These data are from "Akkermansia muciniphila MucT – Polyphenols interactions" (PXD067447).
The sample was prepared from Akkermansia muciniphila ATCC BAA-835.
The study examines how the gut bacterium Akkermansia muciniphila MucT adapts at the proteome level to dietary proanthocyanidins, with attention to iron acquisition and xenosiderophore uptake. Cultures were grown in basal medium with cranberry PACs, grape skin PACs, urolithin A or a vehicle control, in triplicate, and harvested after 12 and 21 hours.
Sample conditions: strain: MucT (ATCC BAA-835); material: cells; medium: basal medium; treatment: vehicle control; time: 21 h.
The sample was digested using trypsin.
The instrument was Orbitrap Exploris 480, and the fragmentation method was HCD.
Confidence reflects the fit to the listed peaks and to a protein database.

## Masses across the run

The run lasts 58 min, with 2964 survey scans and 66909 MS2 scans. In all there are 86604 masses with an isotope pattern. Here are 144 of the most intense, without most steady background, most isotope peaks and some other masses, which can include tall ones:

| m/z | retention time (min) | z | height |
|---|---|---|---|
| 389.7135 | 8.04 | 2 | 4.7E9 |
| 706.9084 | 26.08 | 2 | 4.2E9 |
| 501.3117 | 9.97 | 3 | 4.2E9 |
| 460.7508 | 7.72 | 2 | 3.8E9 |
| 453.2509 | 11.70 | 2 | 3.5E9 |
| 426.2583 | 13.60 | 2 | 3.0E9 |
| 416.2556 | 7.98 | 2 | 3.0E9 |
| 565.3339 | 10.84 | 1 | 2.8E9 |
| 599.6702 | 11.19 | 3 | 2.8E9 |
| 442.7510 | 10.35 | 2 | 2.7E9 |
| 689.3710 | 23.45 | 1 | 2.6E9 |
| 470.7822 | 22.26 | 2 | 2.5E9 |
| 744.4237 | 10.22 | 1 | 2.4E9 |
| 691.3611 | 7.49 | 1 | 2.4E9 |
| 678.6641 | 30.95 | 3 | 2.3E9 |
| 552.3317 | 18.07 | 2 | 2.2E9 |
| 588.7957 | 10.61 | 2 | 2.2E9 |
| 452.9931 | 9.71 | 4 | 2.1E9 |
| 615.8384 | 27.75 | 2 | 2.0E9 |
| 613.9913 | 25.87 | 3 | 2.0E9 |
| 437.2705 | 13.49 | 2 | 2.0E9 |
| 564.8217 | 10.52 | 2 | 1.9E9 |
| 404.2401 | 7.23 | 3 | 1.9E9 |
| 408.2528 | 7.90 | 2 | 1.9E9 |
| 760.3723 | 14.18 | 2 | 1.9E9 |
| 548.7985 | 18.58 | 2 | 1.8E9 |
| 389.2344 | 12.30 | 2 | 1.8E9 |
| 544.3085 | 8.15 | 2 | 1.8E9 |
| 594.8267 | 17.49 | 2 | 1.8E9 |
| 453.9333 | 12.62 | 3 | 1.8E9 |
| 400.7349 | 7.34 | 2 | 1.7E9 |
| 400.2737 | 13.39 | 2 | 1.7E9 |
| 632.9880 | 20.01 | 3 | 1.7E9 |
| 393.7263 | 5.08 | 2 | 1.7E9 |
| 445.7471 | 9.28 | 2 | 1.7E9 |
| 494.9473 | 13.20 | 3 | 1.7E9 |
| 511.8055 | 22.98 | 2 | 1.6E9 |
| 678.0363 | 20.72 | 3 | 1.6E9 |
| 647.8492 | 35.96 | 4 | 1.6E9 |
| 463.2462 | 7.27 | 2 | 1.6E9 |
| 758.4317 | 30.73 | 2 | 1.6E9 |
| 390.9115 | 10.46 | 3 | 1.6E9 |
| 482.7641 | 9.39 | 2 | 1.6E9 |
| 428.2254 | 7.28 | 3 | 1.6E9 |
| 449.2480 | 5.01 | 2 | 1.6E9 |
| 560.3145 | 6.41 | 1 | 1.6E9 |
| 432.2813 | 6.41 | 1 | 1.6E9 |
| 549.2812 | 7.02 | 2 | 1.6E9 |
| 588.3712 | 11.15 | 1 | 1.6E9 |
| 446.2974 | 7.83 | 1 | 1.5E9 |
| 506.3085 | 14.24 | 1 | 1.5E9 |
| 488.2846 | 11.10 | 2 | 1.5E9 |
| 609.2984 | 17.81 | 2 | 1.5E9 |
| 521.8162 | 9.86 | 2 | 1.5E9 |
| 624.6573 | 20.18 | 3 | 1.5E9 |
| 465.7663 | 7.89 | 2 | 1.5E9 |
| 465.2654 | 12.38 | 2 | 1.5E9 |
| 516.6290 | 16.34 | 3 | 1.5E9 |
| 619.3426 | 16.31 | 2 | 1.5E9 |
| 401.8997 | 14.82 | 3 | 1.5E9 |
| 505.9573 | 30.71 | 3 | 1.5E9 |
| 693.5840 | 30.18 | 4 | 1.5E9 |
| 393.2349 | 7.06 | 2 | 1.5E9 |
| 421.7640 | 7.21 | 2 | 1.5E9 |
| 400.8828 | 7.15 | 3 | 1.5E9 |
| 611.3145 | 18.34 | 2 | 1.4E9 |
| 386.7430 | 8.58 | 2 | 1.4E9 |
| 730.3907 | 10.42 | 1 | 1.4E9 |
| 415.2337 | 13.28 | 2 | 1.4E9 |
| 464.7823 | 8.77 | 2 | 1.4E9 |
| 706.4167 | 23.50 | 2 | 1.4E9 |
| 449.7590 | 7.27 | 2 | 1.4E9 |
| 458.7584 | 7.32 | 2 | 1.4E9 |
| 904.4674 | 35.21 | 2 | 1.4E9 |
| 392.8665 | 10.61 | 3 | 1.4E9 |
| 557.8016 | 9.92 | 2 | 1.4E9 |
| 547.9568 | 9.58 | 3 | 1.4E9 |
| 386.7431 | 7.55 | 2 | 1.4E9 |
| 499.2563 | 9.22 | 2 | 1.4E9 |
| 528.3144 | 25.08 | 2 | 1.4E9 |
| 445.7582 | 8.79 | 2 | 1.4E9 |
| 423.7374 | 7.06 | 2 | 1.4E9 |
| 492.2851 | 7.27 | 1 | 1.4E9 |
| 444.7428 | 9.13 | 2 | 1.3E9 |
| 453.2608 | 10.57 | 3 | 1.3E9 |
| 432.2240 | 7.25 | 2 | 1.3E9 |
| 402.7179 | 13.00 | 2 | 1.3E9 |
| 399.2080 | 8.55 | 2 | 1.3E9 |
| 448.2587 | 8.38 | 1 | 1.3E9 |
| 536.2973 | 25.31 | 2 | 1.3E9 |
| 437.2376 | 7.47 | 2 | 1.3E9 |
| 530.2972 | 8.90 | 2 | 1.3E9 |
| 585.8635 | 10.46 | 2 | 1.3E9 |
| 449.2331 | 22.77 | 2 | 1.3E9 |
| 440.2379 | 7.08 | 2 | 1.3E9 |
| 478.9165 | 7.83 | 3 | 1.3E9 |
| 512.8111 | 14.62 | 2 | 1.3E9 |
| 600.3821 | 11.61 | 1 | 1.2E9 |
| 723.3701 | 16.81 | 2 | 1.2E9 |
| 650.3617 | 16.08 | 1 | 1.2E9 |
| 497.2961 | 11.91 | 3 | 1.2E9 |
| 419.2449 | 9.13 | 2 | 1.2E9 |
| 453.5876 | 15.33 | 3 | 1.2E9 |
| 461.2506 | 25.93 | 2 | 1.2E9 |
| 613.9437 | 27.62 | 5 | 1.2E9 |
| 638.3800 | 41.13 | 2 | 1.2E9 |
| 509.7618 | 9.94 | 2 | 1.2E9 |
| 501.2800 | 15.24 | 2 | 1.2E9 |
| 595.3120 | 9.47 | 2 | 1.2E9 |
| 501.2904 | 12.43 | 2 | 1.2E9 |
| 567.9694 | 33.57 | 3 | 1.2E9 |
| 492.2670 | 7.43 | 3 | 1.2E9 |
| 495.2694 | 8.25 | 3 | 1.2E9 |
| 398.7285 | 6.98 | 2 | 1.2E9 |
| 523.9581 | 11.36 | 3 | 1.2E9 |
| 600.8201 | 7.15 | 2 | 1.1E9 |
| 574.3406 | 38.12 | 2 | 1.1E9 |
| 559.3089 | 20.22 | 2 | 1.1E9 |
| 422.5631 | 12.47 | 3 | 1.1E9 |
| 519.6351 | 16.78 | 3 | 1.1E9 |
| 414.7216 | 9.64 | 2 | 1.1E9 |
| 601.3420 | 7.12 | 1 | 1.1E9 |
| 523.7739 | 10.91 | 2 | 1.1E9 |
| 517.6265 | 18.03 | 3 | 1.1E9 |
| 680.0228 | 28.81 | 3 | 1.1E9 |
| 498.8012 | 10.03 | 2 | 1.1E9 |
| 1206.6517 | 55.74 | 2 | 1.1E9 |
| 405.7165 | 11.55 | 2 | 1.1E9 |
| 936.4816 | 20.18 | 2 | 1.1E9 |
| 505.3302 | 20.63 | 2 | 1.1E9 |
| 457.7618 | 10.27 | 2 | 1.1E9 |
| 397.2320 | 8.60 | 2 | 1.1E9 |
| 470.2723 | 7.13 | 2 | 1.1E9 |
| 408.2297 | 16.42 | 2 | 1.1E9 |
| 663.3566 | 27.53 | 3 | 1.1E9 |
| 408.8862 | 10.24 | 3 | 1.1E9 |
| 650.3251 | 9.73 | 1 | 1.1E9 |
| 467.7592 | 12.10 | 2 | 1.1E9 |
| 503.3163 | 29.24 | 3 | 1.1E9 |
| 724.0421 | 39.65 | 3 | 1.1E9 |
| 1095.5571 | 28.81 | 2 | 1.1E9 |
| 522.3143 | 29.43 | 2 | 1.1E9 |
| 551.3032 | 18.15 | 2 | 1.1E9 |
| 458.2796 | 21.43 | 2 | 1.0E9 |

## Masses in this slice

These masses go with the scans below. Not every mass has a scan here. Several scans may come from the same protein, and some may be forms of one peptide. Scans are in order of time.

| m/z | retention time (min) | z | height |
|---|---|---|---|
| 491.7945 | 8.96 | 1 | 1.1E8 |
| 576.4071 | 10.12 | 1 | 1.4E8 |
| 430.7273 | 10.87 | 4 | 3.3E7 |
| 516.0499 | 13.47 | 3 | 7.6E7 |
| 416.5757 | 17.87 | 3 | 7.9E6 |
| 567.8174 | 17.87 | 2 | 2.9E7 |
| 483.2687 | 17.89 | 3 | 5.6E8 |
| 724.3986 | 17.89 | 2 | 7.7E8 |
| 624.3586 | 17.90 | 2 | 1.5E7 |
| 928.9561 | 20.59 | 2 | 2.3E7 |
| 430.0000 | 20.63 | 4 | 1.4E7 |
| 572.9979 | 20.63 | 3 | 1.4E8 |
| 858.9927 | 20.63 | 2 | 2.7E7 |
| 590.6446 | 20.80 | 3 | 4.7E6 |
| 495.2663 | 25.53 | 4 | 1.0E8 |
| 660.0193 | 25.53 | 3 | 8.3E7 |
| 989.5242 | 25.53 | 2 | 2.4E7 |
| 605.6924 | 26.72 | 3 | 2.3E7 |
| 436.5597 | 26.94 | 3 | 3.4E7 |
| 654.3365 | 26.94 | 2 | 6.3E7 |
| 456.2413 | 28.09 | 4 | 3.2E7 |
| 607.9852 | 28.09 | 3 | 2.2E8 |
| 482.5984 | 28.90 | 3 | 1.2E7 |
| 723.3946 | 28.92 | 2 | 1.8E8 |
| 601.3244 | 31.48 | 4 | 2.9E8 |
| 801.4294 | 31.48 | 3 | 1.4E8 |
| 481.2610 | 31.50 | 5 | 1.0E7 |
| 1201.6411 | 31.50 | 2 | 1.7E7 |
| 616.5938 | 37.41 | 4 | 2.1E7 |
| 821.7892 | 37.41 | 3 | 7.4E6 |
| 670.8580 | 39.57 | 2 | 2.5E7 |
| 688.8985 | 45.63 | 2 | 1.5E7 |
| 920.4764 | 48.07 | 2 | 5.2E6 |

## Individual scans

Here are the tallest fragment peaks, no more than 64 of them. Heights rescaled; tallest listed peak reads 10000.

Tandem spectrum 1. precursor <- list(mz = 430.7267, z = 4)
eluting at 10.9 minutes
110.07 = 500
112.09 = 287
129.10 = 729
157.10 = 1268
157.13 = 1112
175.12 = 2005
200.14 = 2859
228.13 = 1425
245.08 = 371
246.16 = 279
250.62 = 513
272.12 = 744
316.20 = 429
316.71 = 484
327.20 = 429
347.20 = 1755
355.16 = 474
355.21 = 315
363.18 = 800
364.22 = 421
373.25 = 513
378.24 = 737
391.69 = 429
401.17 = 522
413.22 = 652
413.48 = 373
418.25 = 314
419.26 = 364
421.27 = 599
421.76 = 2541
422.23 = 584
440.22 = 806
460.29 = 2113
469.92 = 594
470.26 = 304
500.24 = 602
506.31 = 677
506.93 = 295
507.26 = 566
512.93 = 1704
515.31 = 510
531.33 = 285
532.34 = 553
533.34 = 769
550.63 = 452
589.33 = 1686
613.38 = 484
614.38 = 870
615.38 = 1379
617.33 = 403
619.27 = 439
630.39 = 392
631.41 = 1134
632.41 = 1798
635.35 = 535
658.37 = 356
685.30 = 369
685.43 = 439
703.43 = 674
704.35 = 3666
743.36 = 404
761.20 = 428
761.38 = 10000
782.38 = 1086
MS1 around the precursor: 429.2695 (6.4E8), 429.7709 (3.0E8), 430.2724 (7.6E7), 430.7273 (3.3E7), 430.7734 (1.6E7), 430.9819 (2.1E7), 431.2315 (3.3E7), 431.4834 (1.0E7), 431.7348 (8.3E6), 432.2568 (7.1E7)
Assigned peaks: none made
Best candidate: no reliable match

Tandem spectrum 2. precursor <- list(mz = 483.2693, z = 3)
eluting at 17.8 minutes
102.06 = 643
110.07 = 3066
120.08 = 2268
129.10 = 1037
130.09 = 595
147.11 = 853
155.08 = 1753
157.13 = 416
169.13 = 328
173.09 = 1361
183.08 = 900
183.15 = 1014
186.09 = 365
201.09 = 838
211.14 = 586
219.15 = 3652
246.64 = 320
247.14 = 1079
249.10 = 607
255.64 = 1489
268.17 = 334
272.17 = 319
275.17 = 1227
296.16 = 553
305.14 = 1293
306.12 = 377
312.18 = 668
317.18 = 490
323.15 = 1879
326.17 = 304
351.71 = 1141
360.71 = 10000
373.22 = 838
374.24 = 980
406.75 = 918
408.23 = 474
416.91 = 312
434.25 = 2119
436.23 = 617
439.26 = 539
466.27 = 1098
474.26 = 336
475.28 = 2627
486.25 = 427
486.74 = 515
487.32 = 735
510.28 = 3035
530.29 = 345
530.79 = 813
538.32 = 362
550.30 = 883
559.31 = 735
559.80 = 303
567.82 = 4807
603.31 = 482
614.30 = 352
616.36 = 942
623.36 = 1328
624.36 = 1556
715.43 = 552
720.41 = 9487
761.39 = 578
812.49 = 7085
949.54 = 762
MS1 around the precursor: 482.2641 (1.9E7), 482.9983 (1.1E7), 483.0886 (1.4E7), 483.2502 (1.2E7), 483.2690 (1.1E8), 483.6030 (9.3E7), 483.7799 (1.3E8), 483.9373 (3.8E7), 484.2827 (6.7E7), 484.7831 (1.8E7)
Assigned peaks: 147.11 (y1 +K), 275.17 (y3 +GA), 374.24 (y4 +V), 487.32 (y5 +I), 616.36 (y6 +E), 715.43 (y7 +V), 812.49 (y8 +P), 406.75 (y8²⁺), 949.54 (y9 +H), 475.28 (y9²⁺), 567.82 (y11²⁺ +GQ), 624.36 (y12²⁺ +L), 201.09 (b2 +EA), 129.10 (y1-H2O), 130.09 (y1-NH3), 466.27 (y9-H2O²⁺), 530.29 (y10-H2O²⁺), 530.79 (y10-NH3²⁺), 559.31 (y11-NH3²⁺), 183.08 (b2-H2O), 296.16 (b3-H2O), 102.06 (a1), 173.09 (a2), 323.15 (internal GQH), 326.17 (internal PVE), 436.23 (internal LGQH), 439.26 (internal PVEI), 538.32 (internal PVEIV), 110.07 (imm(H))
Best candidate: EALGQHPVEIVGAK (99%)
Looks chimeric with: VFPLHTPR/2 at m/z 483.78, with 247.14 (b2), 272.17 (y2), 373.22 (y3), 510.28 (y4), 623.36 (y5), 720.41 (y6)

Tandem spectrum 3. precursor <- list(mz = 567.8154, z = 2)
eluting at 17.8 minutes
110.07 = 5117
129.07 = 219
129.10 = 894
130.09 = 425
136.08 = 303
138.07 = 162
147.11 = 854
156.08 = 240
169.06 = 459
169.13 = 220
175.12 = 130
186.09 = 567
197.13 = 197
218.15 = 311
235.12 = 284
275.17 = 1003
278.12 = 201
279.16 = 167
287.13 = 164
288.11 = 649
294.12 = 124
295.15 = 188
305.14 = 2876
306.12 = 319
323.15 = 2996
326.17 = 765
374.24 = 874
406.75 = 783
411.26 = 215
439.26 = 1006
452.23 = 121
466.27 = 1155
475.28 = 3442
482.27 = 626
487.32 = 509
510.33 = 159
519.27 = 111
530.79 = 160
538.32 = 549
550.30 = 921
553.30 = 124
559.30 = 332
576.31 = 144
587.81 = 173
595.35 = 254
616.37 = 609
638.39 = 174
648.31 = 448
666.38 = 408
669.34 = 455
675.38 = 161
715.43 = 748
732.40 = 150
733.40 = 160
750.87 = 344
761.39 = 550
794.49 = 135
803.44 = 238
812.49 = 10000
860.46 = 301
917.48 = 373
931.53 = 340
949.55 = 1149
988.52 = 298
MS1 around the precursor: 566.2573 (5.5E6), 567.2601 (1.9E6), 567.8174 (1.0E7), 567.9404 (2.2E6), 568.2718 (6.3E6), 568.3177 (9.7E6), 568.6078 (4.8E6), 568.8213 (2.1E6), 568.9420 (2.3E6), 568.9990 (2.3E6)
Relative to scan 2, the neutral mass is about 313.17 Da lighter. The two peak together, so the shorter may have broken off the longer in the ion source. The peaks in common include scan 2's y4, y5, y6, y7, y8, y8²⁺, y9 and y9²⁺.
Assigned peaks: 147.11 (y1 +K), 218.15 (y2 +A), 275.17 (y3 +G), 374.24 (y4 +V), 487.32 (y5 +I), 616.37 (y6 +E), 715.43 (y7 +V), 812.49 (y8 +P), 406.75 (y8²⁺), 949.55 (y9 +H), 475.28 (y9²⁺), 186.09 (b2 +GQ), 323.15 (b3 +H), 519.27 (b5 +PV), 648.31 (b6 +E), 761.39 (b7 +I), 860.46 (b8 +V), 917.48 (b9 +G), 988.52 (b10 +A), 129.10 (y1-H2O), 130.09 (y1-NH3), 931.53 (y9-H2O), 466.27 (y9-H2O²⁺), 530.79 (y10-NH3²⁺), 169.06 (b2-NH3), 305.14 (b3-H2O), 306.12 (b3-NH3), 295.15 (a3), 733.40 (a7), 559.30 (parent-NH3²⁺), 129.07 (internal GA), 169.13 (internal PV-CO), 197.13 (internal PV), 235.12 (internal HP), 326.17 (internal PVE), 439.26 (internal PVEI), 538.32 (internal PVEIV), 595.35 (internal PVEIVG), 110.07 (imm(H))
Best candidate: GQHPVEIVGAK (99%)

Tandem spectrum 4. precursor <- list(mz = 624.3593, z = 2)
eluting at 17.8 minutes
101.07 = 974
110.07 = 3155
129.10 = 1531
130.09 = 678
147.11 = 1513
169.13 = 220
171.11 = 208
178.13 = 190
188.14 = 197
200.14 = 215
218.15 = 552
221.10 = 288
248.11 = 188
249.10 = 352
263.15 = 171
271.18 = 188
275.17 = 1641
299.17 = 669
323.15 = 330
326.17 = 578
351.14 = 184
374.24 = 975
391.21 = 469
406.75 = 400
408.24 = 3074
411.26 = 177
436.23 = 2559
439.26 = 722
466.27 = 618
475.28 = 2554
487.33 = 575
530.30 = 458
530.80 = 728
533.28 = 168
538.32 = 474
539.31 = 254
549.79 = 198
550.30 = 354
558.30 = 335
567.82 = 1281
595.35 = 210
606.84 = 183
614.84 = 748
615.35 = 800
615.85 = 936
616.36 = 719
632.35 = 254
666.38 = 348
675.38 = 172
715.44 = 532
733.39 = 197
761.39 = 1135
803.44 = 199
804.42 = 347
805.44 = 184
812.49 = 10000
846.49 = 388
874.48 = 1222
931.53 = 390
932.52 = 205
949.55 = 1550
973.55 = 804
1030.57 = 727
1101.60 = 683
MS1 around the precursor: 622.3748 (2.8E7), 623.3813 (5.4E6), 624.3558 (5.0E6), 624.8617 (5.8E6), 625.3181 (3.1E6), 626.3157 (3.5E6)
Against scan 3, the neutral mass is about 113.09 Da heavier. Shared peaks include that scan's y4, y5, y6, y7, y8, y8²⁺, y9 and y9²⁺. Moved by the same mass: scan 3's b2 to 299.17 (b3 here), b3 to 436.23 (b4 here), b5 to 632.35 (b6 here), b6 to 761.39 (b7 here), b7 to 874.48 (b8 here).
Assigned peaks: 147.11 (y1 +K), 218.15 (y2 +A), 275.17 (y3 +G), 374.24 (y4 +V), 487.33 (y5 +I), 616.36 (y6 +E), 715.44 (y7 +V), 812.49 (y8 +P), 406.75 (y8²⁺), 949.55 (y9 +H), 475.28 (y9²⁺), 539.31 (y10²⁺ +Q), 567.82 (y11²⁺ +G), 171.11 (b2 +LG), 299.17 (b3 +Q), 436.23 (b4 +H), 533.28 (b5 +P), 632.35 (b6 +V), 761.39 (b7 +E), 874.48 (b8 +I), 973.55 (b9 +V), 1030.57 (b10 +G), 1101.60 (b11 +A), 129.10 (y1-H2O), 130.09 (y1-NH3), 200.14 (y2-H2O), 931.53 (y9-H2O), 932.52 (y9-NH3), 466.27 (y9-H2O²⁺), 530.30 (y10-H2O²⁺), 530.80 (y10-NH3²⁺), 271.18 (a3), 408.24 (a4), 846.49 (a8), 615.35 (parent-H2O²⁺), 615.85 (parent-NH3²⁺), 323.15 (internal GQH), 326.17 (internal PVE), 439.26 (internal PVEI), 538.32 (internal PVEIV), 595.35 (internal PVEIVG), 101.07 (imm(Q)), 110.07 (imm(H))
Best candidate: LGQHPVEIVGAK (99%)

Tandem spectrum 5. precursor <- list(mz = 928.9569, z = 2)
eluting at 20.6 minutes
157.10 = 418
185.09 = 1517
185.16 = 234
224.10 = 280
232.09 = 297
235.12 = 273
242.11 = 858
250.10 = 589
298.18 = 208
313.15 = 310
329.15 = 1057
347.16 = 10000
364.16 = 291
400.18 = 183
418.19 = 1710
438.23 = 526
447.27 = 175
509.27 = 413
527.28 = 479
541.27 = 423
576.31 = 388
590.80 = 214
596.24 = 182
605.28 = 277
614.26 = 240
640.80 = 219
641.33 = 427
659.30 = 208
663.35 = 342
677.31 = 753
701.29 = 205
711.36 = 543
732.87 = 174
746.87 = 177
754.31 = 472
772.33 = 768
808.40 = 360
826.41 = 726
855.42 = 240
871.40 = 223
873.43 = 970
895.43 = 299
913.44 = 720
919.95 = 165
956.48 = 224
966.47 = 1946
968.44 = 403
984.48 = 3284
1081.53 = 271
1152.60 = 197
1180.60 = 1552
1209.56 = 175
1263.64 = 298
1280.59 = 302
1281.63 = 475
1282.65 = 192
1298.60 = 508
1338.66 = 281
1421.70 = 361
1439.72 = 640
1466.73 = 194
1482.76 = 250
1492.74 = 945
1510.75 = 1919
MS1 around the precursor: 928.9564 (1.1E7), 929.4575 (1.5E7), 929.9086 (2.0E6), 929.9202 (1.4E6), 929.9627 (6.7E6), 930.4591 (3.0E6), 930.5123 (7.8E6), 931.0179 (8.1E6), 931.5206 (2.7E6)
Assigned peaks: 250.10 (y3 +SGS), 347.16 (y4 +P), 418.19 (y5 +A), 677.31 (y8 +TGT), 873.43 (y10 +PV), 447.27 (b4), 576.31 (b5 +E), 663.35 (b6 +S), 826.41 (b7 +Y), 913.44 (b8 +S), 984.48 (b9 +A), 1081.53 (b10 +P), 541.27 (b10²⁺), 1180.60 (b11 +V), 590.80 (b11²⁺), 641.33 (b12²⁺ +T), 1338.66 (b13 +G), 1439.72 (b14 +T), 1510.75 (b15 +A), 232.09 (y3-H2O), 329.15 (y4-H2O), 400.18 (y5-H2O), 659.30 (y8-H2O), 855.42 (y10-H2O), 808.40 (b7-H2O), 895.43 (b8-H2O), 966.47 (b9-H2O), 1263.64 (b12-H2O), 1421.70 (b14-H2O), 711.36 (b14-H2O²⁺), 1492.74 (b15-H2O), 746.87 (b15-H2O²⁺), 185.16 (a2), 956.48 (a9), 1152.60 (a11), 1482.76 (a15), 919.95 (parent-H2O²⁺), 157.10 (internal PS-CO), 185.09 (internal PS), 224.10 (internal PSG-H2O), 235.12 (internal PH), 242.11 (internal PSG), 298.18 (internal PVT), 313.15 (internal APSG), 364.16 (internal PHE), 527.28 (internal PVTGTA), 614.26 (internal PHESY), 701.29 (internal PHESYS)
Best candidate: VLPHESYSAPVTGTAPSGS (99%)

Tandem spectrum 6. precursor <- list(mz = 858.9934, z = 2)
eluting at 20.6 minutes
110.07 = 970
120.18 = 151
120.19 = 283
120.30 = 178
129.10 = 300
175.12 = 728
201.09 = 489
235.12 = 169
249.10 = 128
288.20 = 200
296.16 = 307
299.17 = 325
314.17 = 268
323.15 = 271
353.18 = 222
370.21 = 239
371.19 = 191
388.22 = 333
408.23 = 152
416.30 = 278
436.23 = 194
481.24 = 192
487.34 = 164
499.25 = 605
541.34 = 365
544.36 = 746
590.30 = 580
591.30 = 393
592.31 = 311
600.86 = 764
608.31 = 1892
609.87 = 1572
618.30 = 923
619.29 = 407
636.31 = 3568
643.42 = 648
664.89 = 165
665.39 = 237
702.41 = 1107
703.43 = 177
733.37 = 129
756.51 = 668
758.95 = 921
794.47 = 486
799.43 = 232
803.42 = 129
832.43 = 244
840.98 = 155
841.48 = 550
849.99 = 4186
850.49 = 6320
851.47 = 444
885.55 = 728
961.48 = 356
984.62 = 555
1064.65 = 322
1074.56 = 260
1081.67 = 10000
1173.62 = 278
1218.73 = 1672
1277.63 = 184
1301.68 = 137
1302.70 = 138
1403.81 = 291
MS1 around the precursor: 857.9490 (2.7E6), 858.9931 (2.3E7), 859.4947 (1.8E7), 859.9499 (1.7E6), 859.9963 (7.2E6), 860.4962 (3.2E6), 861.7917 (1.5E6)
Relative to scan 2, the neutral mass is about 269.19 Da heavier. Recurring here: that scan's b2. Moved by the same mass: that scan's y1 to 416.30 (y3 here), y3 to 544.36 (y5 here), y4 to 643.42 (y6 here), y5 to 756.51 (y7 here), y6 to 885.55 (y8 here).
Assigned peaks: 175.12 (y1 +R), 288.20 (y2 +I), 416.30 (y3 +K), 487.34 (y4 +A), 544.36 (y5 +G), 643.42 (y6 +V), 756.51 (y7 +I), 885.55 (y8 +E), 984.62 (y9 +V), 1081.67 (y10 +P), 541.34 (y10²⁺), 1218.73 (y11 +H), 609.87 (y11²⁺), 1403.81 (y13 +GQ), 702.41 (y13²⁺), 758.95 (y14²⁺ +L), 794.47 (y15²⁺ +A), 201.09 (b2 +EA), 314.17 (b3 +L), 371.19 (b4 +G), 499.25 (b5 +Q), 636.31 (b6 +H), 832.43 (b8 +PV), 961.48 (b9 +E), 481.24 (b9²⁺), 1074.56 (b10 +I), 1173.62 (b11 +V), 1301.68 (b13 +GA), 1064.65 (y10-NH3), 600.86 (y11-H2O²⁺), 664.89 (y12-H2O²⁺), 665.39 (y12-NH3²⁺), 296.16 (b3-H2O), 353.18 (b4-H2O), 618.30 (b6-H2O), 608.31 (a6), 849.99 (parent-H2O²⁺), 850.49 (parent-NH3²⁺), 235.12 (internal HP), 299.17 (internal LGQ), 323.15 (internal GQH), 370.21 (internal ALGQ), 436.23 (internal LGQH), 110.07 (imm(H))
Best candidate: EALGQHPVEIVGAKIR (99%)

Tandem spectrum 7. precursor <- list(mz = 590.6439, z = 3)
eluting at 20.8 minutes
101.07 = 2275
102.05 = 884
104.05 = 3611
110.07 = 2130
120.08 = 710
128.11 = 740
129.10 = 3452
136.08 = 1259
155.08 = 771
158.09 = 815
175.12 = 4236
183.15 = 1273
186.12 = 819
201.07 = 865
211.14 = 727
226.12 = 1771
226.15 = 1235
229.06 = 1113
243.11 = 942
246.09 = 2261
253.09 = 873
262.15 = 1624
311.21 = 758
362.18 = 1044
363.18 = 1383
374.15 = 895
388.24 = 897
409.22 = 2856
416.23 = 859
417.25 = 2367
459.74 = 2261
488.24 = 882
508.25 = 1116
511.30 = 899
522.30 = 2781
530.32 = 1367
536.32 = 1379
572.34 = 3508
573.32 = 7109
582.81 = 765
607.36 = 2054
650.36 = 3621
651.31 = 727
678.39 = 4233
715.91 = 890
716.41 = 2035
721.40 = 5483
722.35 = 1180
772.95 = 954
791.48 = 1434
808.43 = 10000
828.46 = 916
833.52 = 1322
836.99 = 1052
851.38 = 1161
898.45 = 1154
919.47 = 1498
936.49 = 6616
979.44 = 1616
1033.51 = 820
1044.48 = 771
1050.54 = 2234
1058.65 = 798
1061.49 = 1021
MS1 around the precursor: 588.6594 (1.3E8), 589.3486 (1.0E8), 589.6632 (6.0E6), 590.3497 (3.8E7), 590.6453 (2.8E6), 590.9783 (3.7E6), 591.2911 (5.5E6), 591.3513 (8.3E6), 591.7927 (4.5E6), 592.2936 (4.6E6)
Assigned peaks: 536.32 (y5), 607.36 (y6 +A), 678.39 (y7 +A), 791.48 (y8 +I), 488.24 (b5), 651.31 (b6 +Y), 722.35 (b7 +A), 851.38 (b8 +E), 979.44 (b9 +Q), 129.10 (y1-H2O), 101.07 (imm(Q)), 102.05 (imm(E)), 120.08 (imm(F)), 136.08 (imm(Y))
Best candidate: SGKSQYAEQIAAGFGKK (90%)
Looks chimeric with: MNQSAQLFSR/2 at m/z 591.29, with 175.12 (y1), 246.09 (b2), 262.15 (y2), 374.15 (b3), 409.22 (y3), 522.30 (y4), 650.36 (y5), 721.40 (y6), 808.43 (y7), 936.49 (y8)

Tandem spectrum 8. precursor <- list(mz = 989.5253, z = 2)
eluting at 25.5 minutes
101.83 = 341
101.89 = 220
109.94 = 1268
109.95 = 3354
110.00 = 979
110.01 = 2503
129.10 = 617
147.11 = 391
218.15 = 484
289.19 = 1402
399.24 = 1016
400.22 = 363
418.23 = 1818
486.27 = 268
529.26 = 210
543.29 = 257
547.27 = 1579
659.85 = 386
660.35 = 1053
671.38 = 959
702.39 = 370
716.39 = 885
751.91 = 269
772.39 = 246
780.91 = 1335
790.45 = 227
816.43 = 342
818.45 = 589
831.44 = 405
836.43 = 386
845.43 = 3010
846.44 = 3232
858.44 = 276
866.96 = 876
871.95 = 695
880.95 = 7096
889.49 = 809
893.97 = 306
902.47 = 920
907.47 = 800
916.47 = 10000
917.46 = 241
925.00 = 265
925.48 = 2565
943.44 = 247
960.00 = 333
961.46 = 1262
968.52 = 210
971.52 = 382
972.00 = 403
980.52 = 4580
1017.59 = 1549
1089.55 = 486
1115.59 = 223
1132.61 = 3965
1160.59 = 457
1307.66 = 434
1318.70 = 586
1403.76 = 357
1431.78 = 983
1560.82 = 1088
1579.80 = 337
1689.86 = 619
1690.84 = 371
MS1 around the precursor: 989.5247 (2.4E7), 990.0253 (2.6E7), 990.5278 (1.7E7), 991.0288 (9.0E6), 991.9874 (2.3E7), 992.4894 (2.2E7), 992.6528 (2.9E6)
Assigned peaks: 147.11 (y1 +K), 218.15 (y2 +A), 289.19 (y3 +A), 418.23 (y4 +E), 547.27 (y5 +E), 660.35 (y6 +L), 846.44 (y7 +W), 961.46 (y8 +D), 1089.55 (y9 +K), 1160.59 (y10 +A), 1307.66 (y11 +F), 399.24 (b3 +RIE), 486.27 (b4 +S), 543.29 (b5 +G), 671.38 (b6 +K), 818.45 (b7 +F), 889.49 (b8 +A), 1017.59 (b9 +K), 1132.61 (b10 +D), 1318.70 (b11 +W), 659.85 (b11²⁺), 1431.78 (b12 +L), 716.39 (b12²⁺), 1560.82 (b13 +E), 780.91 (b13²⁺), 1689.86 (b14 +E), 845.43 (b14²⁺), 880.95 (b15²⁺ +A), 916.47 (b16²⁺ +A), 129.10 (y1-H2O), 400.22 (y4-H2O), 529.26 (y5-H2O), 1690.84 (y15-H2O), 902.47 (y16-H2O²⁺), 1115.59 (b10-NH3), 772.39 (b13-NH3²⁺), 836.43 (b14-H2O²⁺), 871.95 (b15-H2O²⁺), 907.47 (b16-H2O²⁺), 790.45 (a7), 980.52 (parent-H2O²⁺)
Best candidate: RIESGKFAKDWLEEAAK (99%)

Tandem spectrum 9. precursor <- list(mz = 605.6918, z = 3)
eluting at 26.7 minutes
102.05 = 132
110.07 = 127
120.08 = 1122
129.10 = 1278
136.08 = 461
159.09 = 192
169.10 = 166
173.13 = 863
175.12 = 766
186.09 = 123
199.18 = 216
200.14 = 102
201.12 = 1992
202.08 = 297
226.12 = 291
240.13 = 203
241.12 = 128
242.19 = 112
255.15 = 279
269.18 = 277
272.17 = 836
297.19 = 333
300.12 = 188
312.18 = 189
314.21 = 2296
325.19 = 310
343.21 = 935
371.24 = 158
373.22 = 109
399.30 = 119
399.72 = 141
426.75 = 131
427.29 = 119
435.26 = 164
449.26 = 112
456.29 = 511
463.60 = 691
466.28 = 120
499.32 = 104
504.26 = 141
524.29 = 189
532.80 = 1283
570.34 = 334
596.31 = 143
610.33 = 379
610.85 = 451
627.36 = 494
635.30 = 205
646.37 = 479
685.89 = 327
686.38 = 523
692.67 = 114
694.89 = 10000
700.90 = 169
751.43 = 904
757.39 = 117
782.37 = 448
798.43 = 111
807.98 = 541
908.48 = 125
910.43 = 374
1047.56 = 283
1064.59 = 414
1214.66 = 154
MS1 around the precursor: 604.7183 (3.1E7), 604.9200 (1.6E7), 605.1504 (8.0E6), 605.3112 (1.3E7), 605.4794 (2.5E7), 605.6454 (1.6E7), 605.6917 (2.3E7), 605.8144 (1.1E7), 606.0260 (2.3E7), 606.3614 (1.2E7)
Assigned peaks: 175.12 (y1 +R), 1064.59 (y9), 532.80 (y9²⁺), 610.85 (y11²⁺ +GV), 646.37 (y12²⁺ +A), 694.89 (y13²⁺ +P), 751.43 (y14²⁺ +I), 807.98 (y15²⁺ +L), 201.12 (b2 +SL), 314.21 (b3 +L), 427.29 (b4 +I), 627.36 (y5-NH3), 1047.56 (y9-NH3), 524.29 (y9-NH3²⁺), 685.89 (y13-H2O²⁺), 686.38 (y13-NH3²⁺), 173.13 (a2), 399.30 (a4), 169.10 (internal PA), 226.12 (internal PAG), 325.19 (internal PAGV), 102.05 (imm(E)), 110.07 (imm(H))
Best candidate: SLLIPAGVPHSVIARER (90%)
Looks chimeric with: SNVQFMMPTR/2 at m/z 605.79, with 202.08 (b2), 373.22 (y3), 504.26 (y4), 635.30 (y5), 782.37 (y6), 910.43 (y7)

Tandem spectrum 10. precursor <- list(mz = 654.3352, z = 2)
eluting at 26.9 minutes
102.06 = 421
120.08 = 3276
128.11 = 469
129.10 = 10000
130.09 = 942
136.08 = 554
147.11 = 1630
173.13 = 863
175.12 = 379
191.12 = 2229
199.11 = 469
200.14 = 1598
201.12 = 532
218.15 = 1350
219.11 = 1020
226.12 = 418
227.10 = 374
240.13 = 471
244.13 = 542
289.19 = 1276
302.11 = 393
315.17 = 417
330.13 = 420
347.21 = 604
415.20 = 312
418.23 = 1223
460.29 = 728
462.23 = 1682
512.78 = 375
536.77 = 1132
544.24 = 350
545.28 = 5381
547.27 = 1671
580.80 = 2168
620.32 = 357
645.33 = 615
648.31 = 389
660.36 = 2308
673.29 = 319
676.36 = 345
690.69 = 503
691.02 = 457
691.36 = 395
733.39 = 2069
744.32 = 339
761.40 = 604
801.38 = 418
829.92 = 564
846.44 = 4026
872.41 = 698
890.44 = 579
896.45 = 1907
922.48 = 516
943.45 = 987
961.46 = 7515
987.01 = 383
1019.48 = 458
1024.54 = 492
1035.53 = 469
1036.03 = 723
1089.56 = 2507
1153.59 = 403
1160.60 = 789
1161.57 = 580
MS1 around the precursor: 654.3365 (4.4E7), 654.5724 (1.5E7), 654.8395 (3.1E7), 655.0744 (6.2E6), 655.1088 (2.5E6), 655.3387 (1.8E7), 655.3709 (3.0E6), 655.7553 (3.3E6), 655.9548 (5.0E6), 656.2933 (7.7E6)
Against scan 8, the neutral mass is about 670.38 Da lighter. Recurring here: that scan's y3, y4, y5, y6, y7, y8, y9 and y10. Moved by the same mass: that scan's b8 to 219.11 (b2 here), b9 to 347.21 (b3 here), b10 to 462.23 (b4 here), b11 to 648.31 (b5 here), b12 to 761.40 (b6 here).
Assigned peaks: 147.11 (y1 +K), 218.15 (y2 +A), 289.19 (y3 +A), 418.23 (y4 +E), 547.27 (y5 +E), 660.36 (y6 +L), 846.44 (y7 +W), 961.46 (y8 +D), 1089.56 (y9 +K), 545.28 (y9²⁺), 1160.60 (y10 +A), 580.80 (y10²⁺), 219.11 (b2 +FA), 347.21 (b3 +K), 462.23 (b4 +D), 648.31 (b5 +W), 761.40 (b6 +L), 890.44 (b7 +E), 1019.48 (b8 +E), 129.10 (y1-H2O), 130.09 (y1-NH3), 200.14 (y2-H2O), 201.12 (y2-NH3), 943.45 (y8-H2O), 191.12 (a2), 620.32 (a5), 645.33 (parent-H2O²⁺), 244.13 (internal KD), 302.11 (internal DW), 315.17 (internal AKD), 330.13 (internal EEA), 415.20 (internal DWL), 544.24 (internal DWLE), 102.06 (imm(E)), 120.08 (imm(F))
Best candidate: FAKDWLEEAAK (99%)
Looks chimeric with: VTDDNPEGKYQTLEKYGTDLTAR/4 at m/z 654.32, with 175.12 (y1), 460.29 (y4), 676.36 (y6), 733.39 (y7), 896.45 (y8), 1024.54 (y9), 1153.59 (y10)

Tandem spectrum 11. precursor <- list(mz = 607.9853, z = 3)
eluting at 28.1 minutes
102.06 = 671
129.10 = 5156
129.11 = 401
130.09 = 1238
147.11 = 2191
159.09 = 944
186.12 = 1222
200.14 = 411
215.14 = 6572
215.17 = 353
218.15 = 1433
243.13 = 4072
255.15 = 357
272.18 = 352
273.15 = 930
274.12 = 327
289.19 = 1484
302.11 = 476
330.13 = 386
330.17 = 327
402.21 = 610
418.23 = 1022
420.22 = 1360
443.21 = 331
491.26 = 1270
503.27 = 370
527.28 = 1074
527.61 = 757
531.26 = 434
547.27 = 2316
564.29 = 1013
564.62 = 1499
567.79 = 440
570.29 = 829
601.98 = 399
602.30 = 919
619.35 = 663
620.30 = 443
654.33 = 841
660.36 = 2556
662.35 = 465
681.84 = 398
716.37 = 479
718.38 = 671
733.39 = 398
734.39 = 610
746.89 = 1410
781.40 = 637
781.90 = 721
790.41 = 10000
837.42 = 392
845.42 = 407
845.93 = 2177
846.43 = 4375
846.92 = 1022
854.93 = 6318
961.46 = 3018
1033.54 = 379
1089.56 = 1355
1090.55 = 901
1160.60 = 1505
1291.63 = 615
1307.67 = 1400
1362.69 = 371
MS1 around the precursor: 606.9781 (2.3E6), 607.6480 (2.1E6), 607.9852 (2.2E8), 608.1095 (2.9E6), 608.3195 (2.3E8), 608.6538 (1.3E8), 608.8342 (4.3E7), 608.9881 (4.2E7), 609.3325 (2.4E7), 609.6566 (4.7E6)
Against scan 8, this peptide measures about 156.10 Da lighter. Shared peaks include that scan's y4, y5, y6, y7, y8, y9, y10 and y11. Shifted by that mass: that scan's b3 to 243.13 (b2 here), b4 to 330.17 (b3 here), b7 to 662.35 (b6 here), b8 to 733.39 (b7 here).
Assigned peaks: 147.11 (y1 +K), 218.15 (y2 +A), 289.19 (y3 +A), 418.23 (y4 +E), 547.27 (y5 +E), 660.36 (y6 +L), 846.43 (y7 +W), 961.46 (y8 +D), 1089.56 (y9 +K), 1160.60 (y10 +A), 1307.67 (y11 +F), 654.33 (y11²⁺), 718.38 (y12²⁺ +K), 746.89 (y13²⁺ +G), 790.41 (y14²⁺ +S), 527.28 (y14³⁺), 854.93 (y15²⁺ +E), 570.29 (y15³⁺), 243.13 (b2 +IE), 330.17 (b3 +S), 662.35 (b6 +GKF), 733.39 (b7 +A), 129.10 (y1-H2O), 130.09 (y1-NH3), 200.14 (y2-H2O), 781.40 (y14-H2O²⁺), 781.90 (y14-NH3²⁺), 845.93 (y15-H2O²⁺), 215.14 (a2), 601.98 (parent-H2O³⁺), 186.12 (internal GK), 255.15 (internal SGK-H2O), 273.15 (internal SGK), 274.12 (internal DW-CO), 302.11 (internal DW), 420.22 (internal SGKF), 443.21 (internal LEEA), 102.06 (imm(E)), 159.09 (imm(W))
Best candidate: IESGKFAKDWLEEAAK (99%)

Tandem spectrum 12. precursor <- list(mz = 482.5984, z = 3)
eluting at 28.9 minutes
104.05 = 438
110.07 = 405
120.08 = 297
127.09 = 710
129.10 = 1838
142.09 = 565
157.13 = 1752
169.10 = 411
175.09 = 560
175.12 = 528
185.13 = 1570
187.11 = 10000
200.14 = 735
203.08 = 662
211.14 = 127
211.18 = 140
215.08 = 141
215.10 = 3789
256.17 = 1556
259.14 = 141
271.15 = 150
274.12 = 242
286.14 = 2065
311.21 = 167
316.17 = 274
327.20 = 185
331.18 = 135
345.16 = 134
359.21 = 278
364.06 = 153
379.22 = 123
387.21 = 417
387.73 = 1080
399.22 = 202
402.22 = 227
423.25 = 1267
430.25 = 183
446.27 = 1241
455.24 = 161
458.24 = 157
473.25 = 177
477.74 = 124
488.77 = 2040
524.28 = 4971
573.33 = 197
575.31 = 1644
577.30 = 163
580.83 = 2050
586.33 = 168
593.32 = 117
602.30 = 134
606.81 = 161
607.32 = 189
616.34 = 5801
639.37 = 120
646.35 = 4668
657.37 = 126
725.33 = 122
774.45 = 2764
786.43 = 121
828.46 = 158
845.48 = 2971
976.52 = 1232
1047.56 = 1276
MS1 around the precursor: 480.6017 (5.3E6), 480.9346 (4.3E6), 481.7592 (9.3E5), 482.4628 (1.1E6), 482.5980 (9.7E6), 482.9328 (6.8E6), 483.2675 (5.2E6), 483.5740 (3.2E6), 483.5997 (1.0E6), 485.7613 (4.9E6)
Assigned peaks: 175.12 (y1 +R), 446.27 (y4 +GLT), 575.31 (y5 +E), 646.35 (y6 +A), 774.45 (y7 +K), 387.73 (y7²⁺), 845.48 (y8 +A), 423.25 (y8²⁺), 976.52 (y9 +M), 488.77 (y9²⁺), 1047.56 (y10 +A), 524.28 (y10²⁺), 580.83 (y11²⁺ +L), 616.34 (y12²⁺ +A), 215.10 (b2 +DV), 286.14 (b3 +A), 399.22 (b4 +L), 259.14 (y2-NH3), 379.22 (y7-NH3²⁺), 828.46 (y8-NH3), 657.37 (y13-NH3²⁺), 577.30 (b12-NH3²⁺), 187.11 (a2), 157.13 (internal AL-CO), 175.09 (internal AM-CO), 185.13 (internal AL), 200.14 (internal AK), 203.08 (internal AM), 256.17 (internal ALA), 274.12 (internal AMA), 316.17 (internal LAM), 331.18 (internal MAK), 387.21 (internal ALAM), 402.22 (internal AMAK), 104.05 (imm(M))
Best candidate: DVALAMAKAEGLTR (99%)

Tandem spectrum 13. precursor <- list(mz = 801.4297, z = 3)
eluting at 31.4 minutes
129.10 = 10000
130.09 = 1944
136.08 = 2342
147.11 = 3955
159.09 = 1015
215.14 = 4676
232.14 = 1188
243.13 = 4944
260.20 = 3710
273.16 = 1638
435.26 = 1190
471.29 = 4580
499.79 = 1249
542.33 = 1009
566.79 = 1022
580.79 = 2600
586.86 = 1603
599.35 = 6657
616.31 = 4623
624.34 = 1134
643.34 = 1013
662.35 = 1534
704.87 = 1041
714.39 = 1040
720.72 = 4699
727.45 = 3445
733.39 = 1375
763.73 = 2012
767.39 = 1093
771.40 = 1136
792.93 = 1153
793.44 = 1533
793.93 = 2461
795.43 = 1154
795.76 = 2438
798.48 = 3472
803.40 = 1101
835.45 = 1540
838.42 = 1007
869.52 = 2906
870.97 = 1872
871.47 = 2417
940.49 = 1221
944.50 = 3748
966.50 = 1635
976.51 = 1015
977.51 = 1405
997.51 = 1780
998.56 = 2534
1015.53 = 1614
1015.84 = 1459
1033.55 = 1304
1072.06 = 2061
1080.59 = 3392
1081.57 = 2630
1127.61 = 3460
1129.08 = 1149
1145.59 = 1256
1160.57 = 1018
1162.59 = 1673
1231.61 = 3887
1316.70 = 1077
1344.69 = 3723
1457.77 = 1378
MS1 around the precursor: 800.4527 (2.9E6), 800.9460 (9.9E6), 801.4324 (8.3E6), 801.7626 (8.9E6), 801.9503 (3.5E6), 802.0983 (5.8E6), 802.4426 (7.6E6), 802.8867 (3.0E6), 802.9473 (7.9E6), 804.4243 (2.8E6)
Compared with scan 11, the neutral mass is about 580.33 Da heavier. The peaks in common include scan 11's b2, b6, b7 and y1. Shifted by that mass, divided by the ion's charge: scan 11's y2 to 798.48 (y8 here), y3 to 869.52 (y9 here), y4 to 998.56 (y10 here), y5 to 1127.61 (y11 here), y11²⁺ to 944.50 (y17²⁺ here).
Assigned peaks: 147.11 (y1 +K), 260.20 (y2 +L), 471.29 (y4 +PN), 542.33 (y5 +A), 599.35 (y6 +G), 727.45 (y7 +K), 798.48 (y8 +A), 869.52 (y9 +A), 435.26 (y9²⁺), 998.56 (y10 +E), 499.79 (y10²⁺), 1127.61 (y11 +E), 771.40 (y14²⁺ +DWL), 835.45 (y15²⁺ +K), 870.97 (y16²⁺ +A), 944.50 (y17²⁺ +F), 1080.59 (y20²⁺ +SGK), 720.72 (y20³⁺), 763.73 (y21³⁺ +E), 243.13 (b2 +IE), 662.35 (b6), 733.39 (b7 +A), 976.51 (b9 +KD), 1162.59 (b10 +W), 767.39 (b13²⁺ +LEE), 838.42 (b15²⁺ +AA), 966.50 (b18²⁺ +KGA), 1072.06 (b20²⁺ +PN), 129.10 (y1-H2O), 130.09 (y1-NH3), 215.14 (a2), 795.43 (parent-H2O³⁺), 795.76 (parent-NH3³⁺), 273.16 (internal SGK), 159.09 (imm(W)), 871.47 (y16²⁺ M+1)
Best candidate: IESGKFAKDWLEEAAKGAPNLK (99%)

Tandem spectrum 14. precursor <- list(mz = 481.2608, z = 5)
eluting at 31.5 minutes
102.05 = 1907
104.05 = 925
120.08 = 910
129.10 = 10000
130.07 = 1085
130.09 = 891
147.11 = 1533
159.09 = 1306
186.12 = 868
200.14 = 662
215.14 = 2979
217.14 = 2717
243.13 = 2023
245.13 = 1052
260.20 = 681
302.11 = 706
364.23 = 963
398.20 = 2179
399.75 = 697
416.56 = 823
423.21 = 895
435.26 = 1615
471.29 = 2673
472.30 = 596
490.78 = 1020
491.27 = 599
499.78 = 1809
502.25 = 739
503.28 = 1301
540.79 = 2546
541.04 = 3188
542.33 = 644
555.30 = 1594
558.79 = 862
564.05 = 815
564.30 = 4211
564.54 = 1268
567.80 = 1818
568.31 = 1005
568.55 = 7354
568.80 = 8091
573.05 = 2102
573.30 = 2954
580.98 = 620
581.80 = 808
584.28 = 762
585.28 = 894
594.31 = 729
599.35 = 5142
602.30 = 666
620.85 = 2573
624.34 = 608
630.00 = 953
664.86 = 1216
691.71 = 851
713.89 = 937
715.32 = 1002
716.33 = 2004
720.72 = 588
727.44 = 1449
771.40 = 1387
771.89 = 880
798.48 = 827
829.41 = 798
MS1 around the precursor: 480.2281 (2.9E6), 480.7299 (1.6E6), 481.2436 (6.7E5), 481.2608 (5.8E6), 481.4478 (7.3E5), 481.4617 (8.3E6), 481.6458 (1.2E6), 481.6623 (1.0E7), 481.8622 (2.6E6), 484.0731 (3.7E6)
The same neutral mass as scan 13, at another charge and at about the same time. Recurring here: scan 13's y5, y6, y7, y8, y9²⁺, y10²⁺, y14²⁺ and y20³⁺.
Assigned peaks: 147.11 (y1 +K), 260.20 (y2 +L), 471.29 (y4 +PN), 542.33 (y5 +A), 599.35 (y6 +G), 727.44 (y7 +K), 364.23 (y7²⁺), 798.48 (y8 +A), 399.75 (y8²⁺), 435.26 (y9²⁺ +A), 499.78 (y10²⁺ +E), 564.30 (y11²⁺ +E), 620.85 (y12²⁺ +L), 713.89 (y13²⁺ +W), 771.40 (y14²⁺ +D), 580.98 (y16³⁺ +AK), 630.00 (y17³⁺ +F), 691.71 (y19³⁺ +GK), 720.72 (y20³⁺ +S), 243.13 (b2 +IE), 581.80 (b10²⁺), 129.10 (y1-H2O), 130.09 (y1-NH3), 490.78 (y10-H2O²⁺), 491.27 (y10-NH3²⁺), 555.30 (y11-H2O²⁺), 829.41 (b15-H2O²⁺), 215.14 (a2), 102.05 (imm(E)), 120.08 (imm(F)), 159.09 (imm(W))
Best candidate: IESGKFAKDWLEEAAKGAPNLK (99%)

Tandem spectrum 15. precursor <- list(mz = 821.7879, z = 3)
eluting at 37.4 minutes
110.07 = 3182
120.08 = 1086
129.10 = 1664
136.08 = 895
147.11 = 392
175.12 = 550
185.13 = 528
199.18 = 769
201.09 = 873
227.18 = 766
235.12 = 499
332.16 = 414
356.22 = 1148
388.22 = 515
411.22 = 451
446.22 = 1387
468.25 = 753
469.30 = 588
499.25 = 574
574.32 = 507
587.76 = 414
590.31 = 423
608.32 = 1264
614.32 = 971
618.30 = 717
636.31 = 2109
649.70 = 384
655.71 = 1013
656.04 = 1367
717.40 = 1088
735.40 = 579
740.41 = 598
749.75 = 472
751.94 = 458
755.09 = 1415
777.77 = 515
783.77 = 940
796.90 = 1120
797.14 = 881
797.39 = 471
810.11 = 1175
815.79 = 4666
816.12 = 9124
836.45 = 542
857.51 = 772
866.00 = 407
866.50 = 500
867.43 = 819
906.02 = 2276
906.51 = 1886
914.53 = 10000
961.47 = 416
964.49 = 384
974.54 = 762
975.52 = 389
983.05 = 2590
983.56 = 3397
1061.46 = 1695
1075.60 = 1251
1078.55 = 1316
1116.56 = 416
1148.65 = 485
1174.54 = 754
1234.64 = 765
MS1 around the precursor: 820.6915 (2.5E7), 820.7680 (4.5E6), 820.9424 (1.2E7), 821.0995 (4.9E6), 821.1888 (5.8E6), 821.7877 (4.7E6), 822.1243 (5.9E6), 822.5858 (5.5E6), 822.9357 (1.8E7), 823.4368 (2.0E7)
Relative to scan 6, the neutral mass is about 746.37 Da heavier. Recurring here: that scan's b2, b5, b6 and b9. Shifted by that mass, divided by the ion's charge: scan 6's y10²⁺ to 914.53 (y16²⁺ here), y11²⁺ to 983.05 (y17²⁺ here), y13²⁺ to 1075.60 (y19²⁺ here).
Assigned peaks: 751.94 (y13²⁺), 866.00 (y15²⁺ +VE), 914.53 (y16²⁺ +P), 983.05 (y17²⁺ +H), 1075.60 (y19²⁺ +GQ), 717.40 (y19³⁺), 755.09 (y20³⁺ +L), 201.09 (b2 +EA), 499.25 (b5 +LGQ), 636.31 (b6 +H), 961.47 (b9 +PVE), 906.02 (y16-NH3²⁺), 974.54 (y17-NH3²⁺), 618.30 (b6-H2O), 608.32 (a6), 815.79 (parent-H2O³⁺), 816.12 (parent-NH3³⁺), 185.13 (internal AL), 235.12 (internal HP), 110.07 (imm(H)), 120.08 (imm(F)), 866.50 (y15²⁺ M+1), 983.56 (y17²⁺ M+1)
Best candidate: EALGQHPVEIVGAKIRSLFERN (90%)

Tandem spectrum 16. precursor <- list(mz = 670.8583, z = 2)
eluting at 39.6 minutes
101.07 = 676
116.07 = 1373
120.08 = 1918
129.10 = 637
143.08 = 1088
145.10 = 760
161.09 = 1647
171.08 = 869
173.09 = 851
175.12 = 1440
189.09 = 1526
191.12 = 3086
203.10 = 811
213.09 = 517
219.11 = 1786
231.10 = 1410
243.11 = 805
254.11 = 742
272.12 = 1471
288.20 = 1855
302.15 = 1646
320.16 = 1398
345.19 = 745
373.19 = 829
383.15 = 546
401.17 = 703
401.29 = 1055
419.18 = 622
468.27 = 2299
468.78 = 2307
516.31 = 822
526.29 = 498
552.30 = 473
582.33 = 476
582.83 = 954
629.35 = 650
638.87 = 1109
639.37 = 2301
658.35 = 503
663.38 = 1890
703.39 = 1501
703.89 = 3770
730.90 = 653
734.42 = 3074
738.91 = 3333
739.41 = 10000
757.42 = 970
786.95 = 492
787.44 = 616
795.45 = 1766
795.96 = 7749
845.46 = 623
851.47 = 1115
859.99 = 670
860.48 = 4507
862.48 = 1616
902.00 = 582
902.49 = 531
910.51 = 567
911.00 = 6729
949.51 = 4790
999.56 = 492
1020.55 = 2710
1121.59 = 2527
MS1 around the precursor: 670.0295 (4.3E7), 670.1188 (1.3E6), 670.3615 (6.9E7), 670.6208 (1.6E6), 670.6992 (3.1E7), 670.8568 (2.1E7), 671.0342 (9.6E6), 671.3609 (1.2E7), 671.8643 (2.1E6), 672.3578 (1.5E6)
Assigned peaks: 175.12 (y1 +R), 288.20 (y2 +L), 401.29 (y3 +L), 516.31 (y4 +D), 663.38 (y5 +F), 734.42 (y6 +A), 862.48 (y7 +Q), 949.51 (y8 +S), 1020.55 (y9 +A), 1121.59 (y10 +T), 219.11 (b2 +AF), 320.16 (b3 +T), 552.30 (y10-H2O²⁺), 302.15 (b3-H2O), 373.19 (b4-H2O), 191.12 (a2), 101.07 (imm(Q)), 120.08 (imm(F))
Best candidate: AFTASQAFDLLR with an M+1 precursor (90%)

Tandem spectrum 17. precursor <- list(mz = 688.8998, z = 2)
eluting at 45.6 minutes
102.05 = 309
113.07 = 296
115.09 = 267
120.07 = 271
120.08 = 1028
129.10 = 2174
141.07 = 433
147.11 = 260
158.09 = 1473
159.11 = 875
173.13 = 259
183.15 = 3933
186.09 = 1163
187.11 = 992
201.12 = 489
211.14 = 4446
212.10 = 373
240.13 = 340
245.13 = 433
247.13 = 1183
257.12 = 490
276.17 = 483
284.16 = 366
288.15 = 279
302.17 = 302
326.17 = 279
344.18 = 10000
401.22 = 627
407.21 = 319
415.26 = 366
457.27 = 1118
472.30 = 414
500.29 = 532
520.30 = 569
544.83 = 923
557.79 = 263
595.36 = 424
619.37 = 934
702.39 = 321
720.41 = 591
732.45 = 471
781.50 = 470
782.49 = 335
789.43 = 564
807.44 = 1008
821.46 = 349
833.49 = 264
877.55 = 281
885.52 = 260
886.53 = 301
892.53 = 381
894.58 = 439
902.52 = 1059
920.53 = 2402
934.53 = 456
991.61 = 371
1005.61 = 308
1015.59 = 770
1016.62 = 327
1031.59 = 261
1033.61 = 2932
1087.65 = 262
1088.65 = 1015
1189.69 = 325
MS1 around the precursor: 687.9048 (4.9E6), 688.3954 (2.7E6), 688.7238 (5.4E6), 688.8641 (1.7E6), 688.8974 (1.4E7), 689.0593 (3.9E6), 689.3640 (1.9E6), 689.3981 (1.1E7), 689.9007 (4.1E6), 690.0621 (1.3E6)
Assigned peaks: 247.13 (y2 +LD), 344.18 (y3 +P), 457.27 (y4 +L), 276.17 (b2 +FK), 407.21 (b3 +M), 520.30 (b4 +L), 619.37 (b5 +V), 720.41 (b6 +T), 807.44 (b7 +S), 920.53 (b8 +I), 1033.61 (b9 +L), 326.17 (y3-H2O), 702.39 (b6-H2O), 789.43 (b7-H2O), 902.52 (b8-H2O), 1015.59 (b9-H2O), 892.53 (a8), 173.13 (internal VT-CO), 183.15 (internal LP-CO), 201.12 (internal VT), 211.14 (internal LP), 245.13 (internal ML), 284.16 (internal TSI-H2O), 288.15 (internal VTS), 302.17 (internal TSI), 415.26 (internal TSIL), 472.30 (internal KMLV), 120.08 (imm(F))
Best candidate: FKMLVTSILPLD (99%)

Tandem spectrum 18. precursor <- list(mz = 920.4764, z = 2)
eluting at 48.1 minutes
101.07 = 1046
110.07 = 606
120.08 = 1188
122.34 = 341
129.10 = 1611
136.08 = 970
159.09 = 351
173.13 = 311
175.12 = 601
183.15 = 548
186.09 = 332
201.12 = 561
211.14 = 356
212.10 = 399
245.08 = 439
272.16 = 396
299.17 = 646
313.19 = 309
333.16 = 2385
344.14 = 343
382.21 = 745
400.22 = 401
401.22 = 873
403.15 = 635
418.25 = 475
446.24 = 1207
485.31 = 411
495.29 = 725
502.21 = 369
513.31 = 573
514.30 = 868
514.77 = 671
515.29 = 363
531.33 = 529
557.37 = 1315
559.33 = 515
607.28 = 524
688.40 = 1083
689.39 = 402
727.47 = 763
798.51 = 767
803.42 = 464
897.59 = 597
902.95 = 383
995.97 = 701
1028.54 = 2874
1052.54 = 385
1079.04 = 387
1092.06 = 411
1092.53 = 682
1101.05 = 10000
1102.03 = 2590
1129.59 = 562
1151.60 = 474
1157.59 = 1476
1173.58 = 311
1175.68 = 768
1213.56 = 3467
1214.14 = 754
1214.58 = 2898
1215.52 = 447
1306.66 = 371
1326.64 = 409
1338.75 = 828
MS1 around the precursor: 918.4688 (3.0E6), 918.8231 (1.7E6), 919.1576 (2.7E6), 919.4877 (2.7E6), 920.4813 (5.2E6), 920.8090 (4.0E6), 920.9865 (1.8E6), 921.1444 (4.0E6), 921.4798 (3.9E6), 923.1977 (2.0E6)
Assigned peaks: 557.37 (y5), 727.47 (y7 +GL), 798.51 (y8 +A), 897.59 (y9 +V), 1175.68 (y11 +FM), 1338.75 (y12 +Y), 403.15 (b4), 502.21 (b5 +V), 129.10 (y1-H2O), 120.08 (imm(F)), 136.08 (imm(Y))
Best candidate: SADEVYFMVAGLPLTVK (90%)

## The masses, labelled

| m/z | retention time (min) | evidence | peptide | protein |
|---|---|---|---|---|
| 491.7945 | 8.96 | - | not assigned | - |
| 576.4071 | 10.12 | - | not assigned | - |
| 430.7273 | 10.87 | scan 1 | not assigned | - |
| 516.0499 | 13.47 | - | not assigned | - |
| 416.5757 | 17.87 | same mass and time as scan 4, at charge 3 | LGQHPVEIVGAK | ilvC |
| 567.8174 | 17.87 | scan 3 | GQHPVEIVGAK | ilvC |
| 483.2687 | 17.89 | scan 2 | EALGQHPVEIVGAK | ilvC |
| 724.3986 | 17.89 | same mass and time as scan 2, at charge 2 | EALGQHPVEIVGAK | ilvC |
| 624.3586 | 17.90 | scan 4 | LGQHPVEIVGAK | ilvC |
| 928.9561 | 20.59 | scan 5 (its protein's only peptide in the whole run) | VLPHESYSAPVTGTAPSGS | Alpha/beta hydrolase (B2ULE5) (rests on one peptide) |
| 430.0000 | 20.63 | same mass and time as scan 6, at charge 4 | EALGQHPVEIVGAKIR | ilvC |
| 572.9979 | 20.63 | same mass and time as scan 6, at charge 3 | EALGQHPVEIVGAKIR | ilvC |
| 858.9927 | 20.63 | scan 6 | EALGQHPVEIVGAKIR | ilvC |
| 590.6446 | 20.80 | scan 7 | SGKSQYAEQIAAGFGKK | Adenosylcobinamide kinase (A0AAX0WLC5) |
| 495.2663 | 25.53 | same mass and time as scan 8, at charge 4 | RIESGKFAKDWLEEAAK | ilvC |
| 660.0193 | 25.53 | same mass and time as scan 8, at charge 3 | RIESGKFAKDWLEEAAK | ilvC |
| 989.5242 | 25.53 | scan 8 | RIESGKFAKDWLEEAAK | ilvC |
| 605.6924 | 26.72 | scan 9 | SLLIPAGVPHSVIARER | Cupin 2 conserved barrel domain protein (B2UQL1) |
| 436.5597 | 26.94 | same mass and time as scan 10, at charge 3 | FAKDWLEEAAK | ilvC |
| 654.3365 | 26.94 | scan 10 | FAKDWLEEAAK | ilvC |
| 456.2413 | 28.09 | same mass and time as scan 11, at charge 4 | IESGKFAKDWLEEAAK | ilvC |
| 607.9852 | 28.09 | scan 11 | IESGKFAKDWLEEAAK | ilvC |
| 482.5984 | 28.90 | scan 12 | DVALAMAKAEGLTR | ilvC |
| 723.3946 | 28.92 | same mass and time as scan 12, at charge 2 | DVALAMAKAEGLTR | ilvC |
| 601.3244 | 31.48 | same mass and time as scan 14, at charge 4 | IESGKFAKDWLEEAAKGAPNLK | ilvC |
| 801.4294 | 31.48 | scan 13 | IESGKFAKDWLEEAAKGAPNLK | ilvC |
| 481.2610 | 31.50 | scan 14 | IESGKFAKDWLEEAAKGAPNLK | ilvC |
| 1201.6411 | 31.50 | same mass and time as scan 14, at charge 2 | IESGKFAKDWLEEAAKGAPNLK | ilvC |
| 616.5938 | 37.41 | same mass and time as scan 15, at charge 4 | EALGQHPVEIVGAKIRSLFERN | ilvC |
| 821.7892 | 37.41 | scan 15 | EALGQHPVEIVGAKIRSLFERN | ilvC |
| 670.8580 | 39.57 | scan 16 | AFTASQAFDLLR with an M+1 precursor | DNA polymerase III delta' subunit (B2UPH2) |
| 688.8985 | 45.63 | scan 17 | FKMLVTSILPLD | Cupin 2 conserved barrel domain protein (B2UQL1) |
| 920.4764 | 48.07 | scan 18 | SADEVYFMVAGLPLTVK | Adenosylcobinamide kinase (A0AAX0WLC5) |

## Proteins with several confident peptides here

- Scans 2, 3, 4, 6, 8, 10, 11, 12, 13, 14 and 15: 10 peptides of Ketol-acid reductoisomerase (NADP(+)) (ilvC, B2URB8). These scans cover residues 161-174, 279-301 and 305-326 of its 326 residues.
- Scans 7 and 18: 2 peptides of Adenosylcobinamide kinase (CXT95_03420, A0AAX0WLC5). These scans cover residues 24-40 and 178-194 of its 196 residues.
- Scans 9 and 17: 2 peptides of Cupin 2 conserved barrel domain protein (Amuc_0914, B2UQL1). These scans cover residues 84-112 of its 112 residues.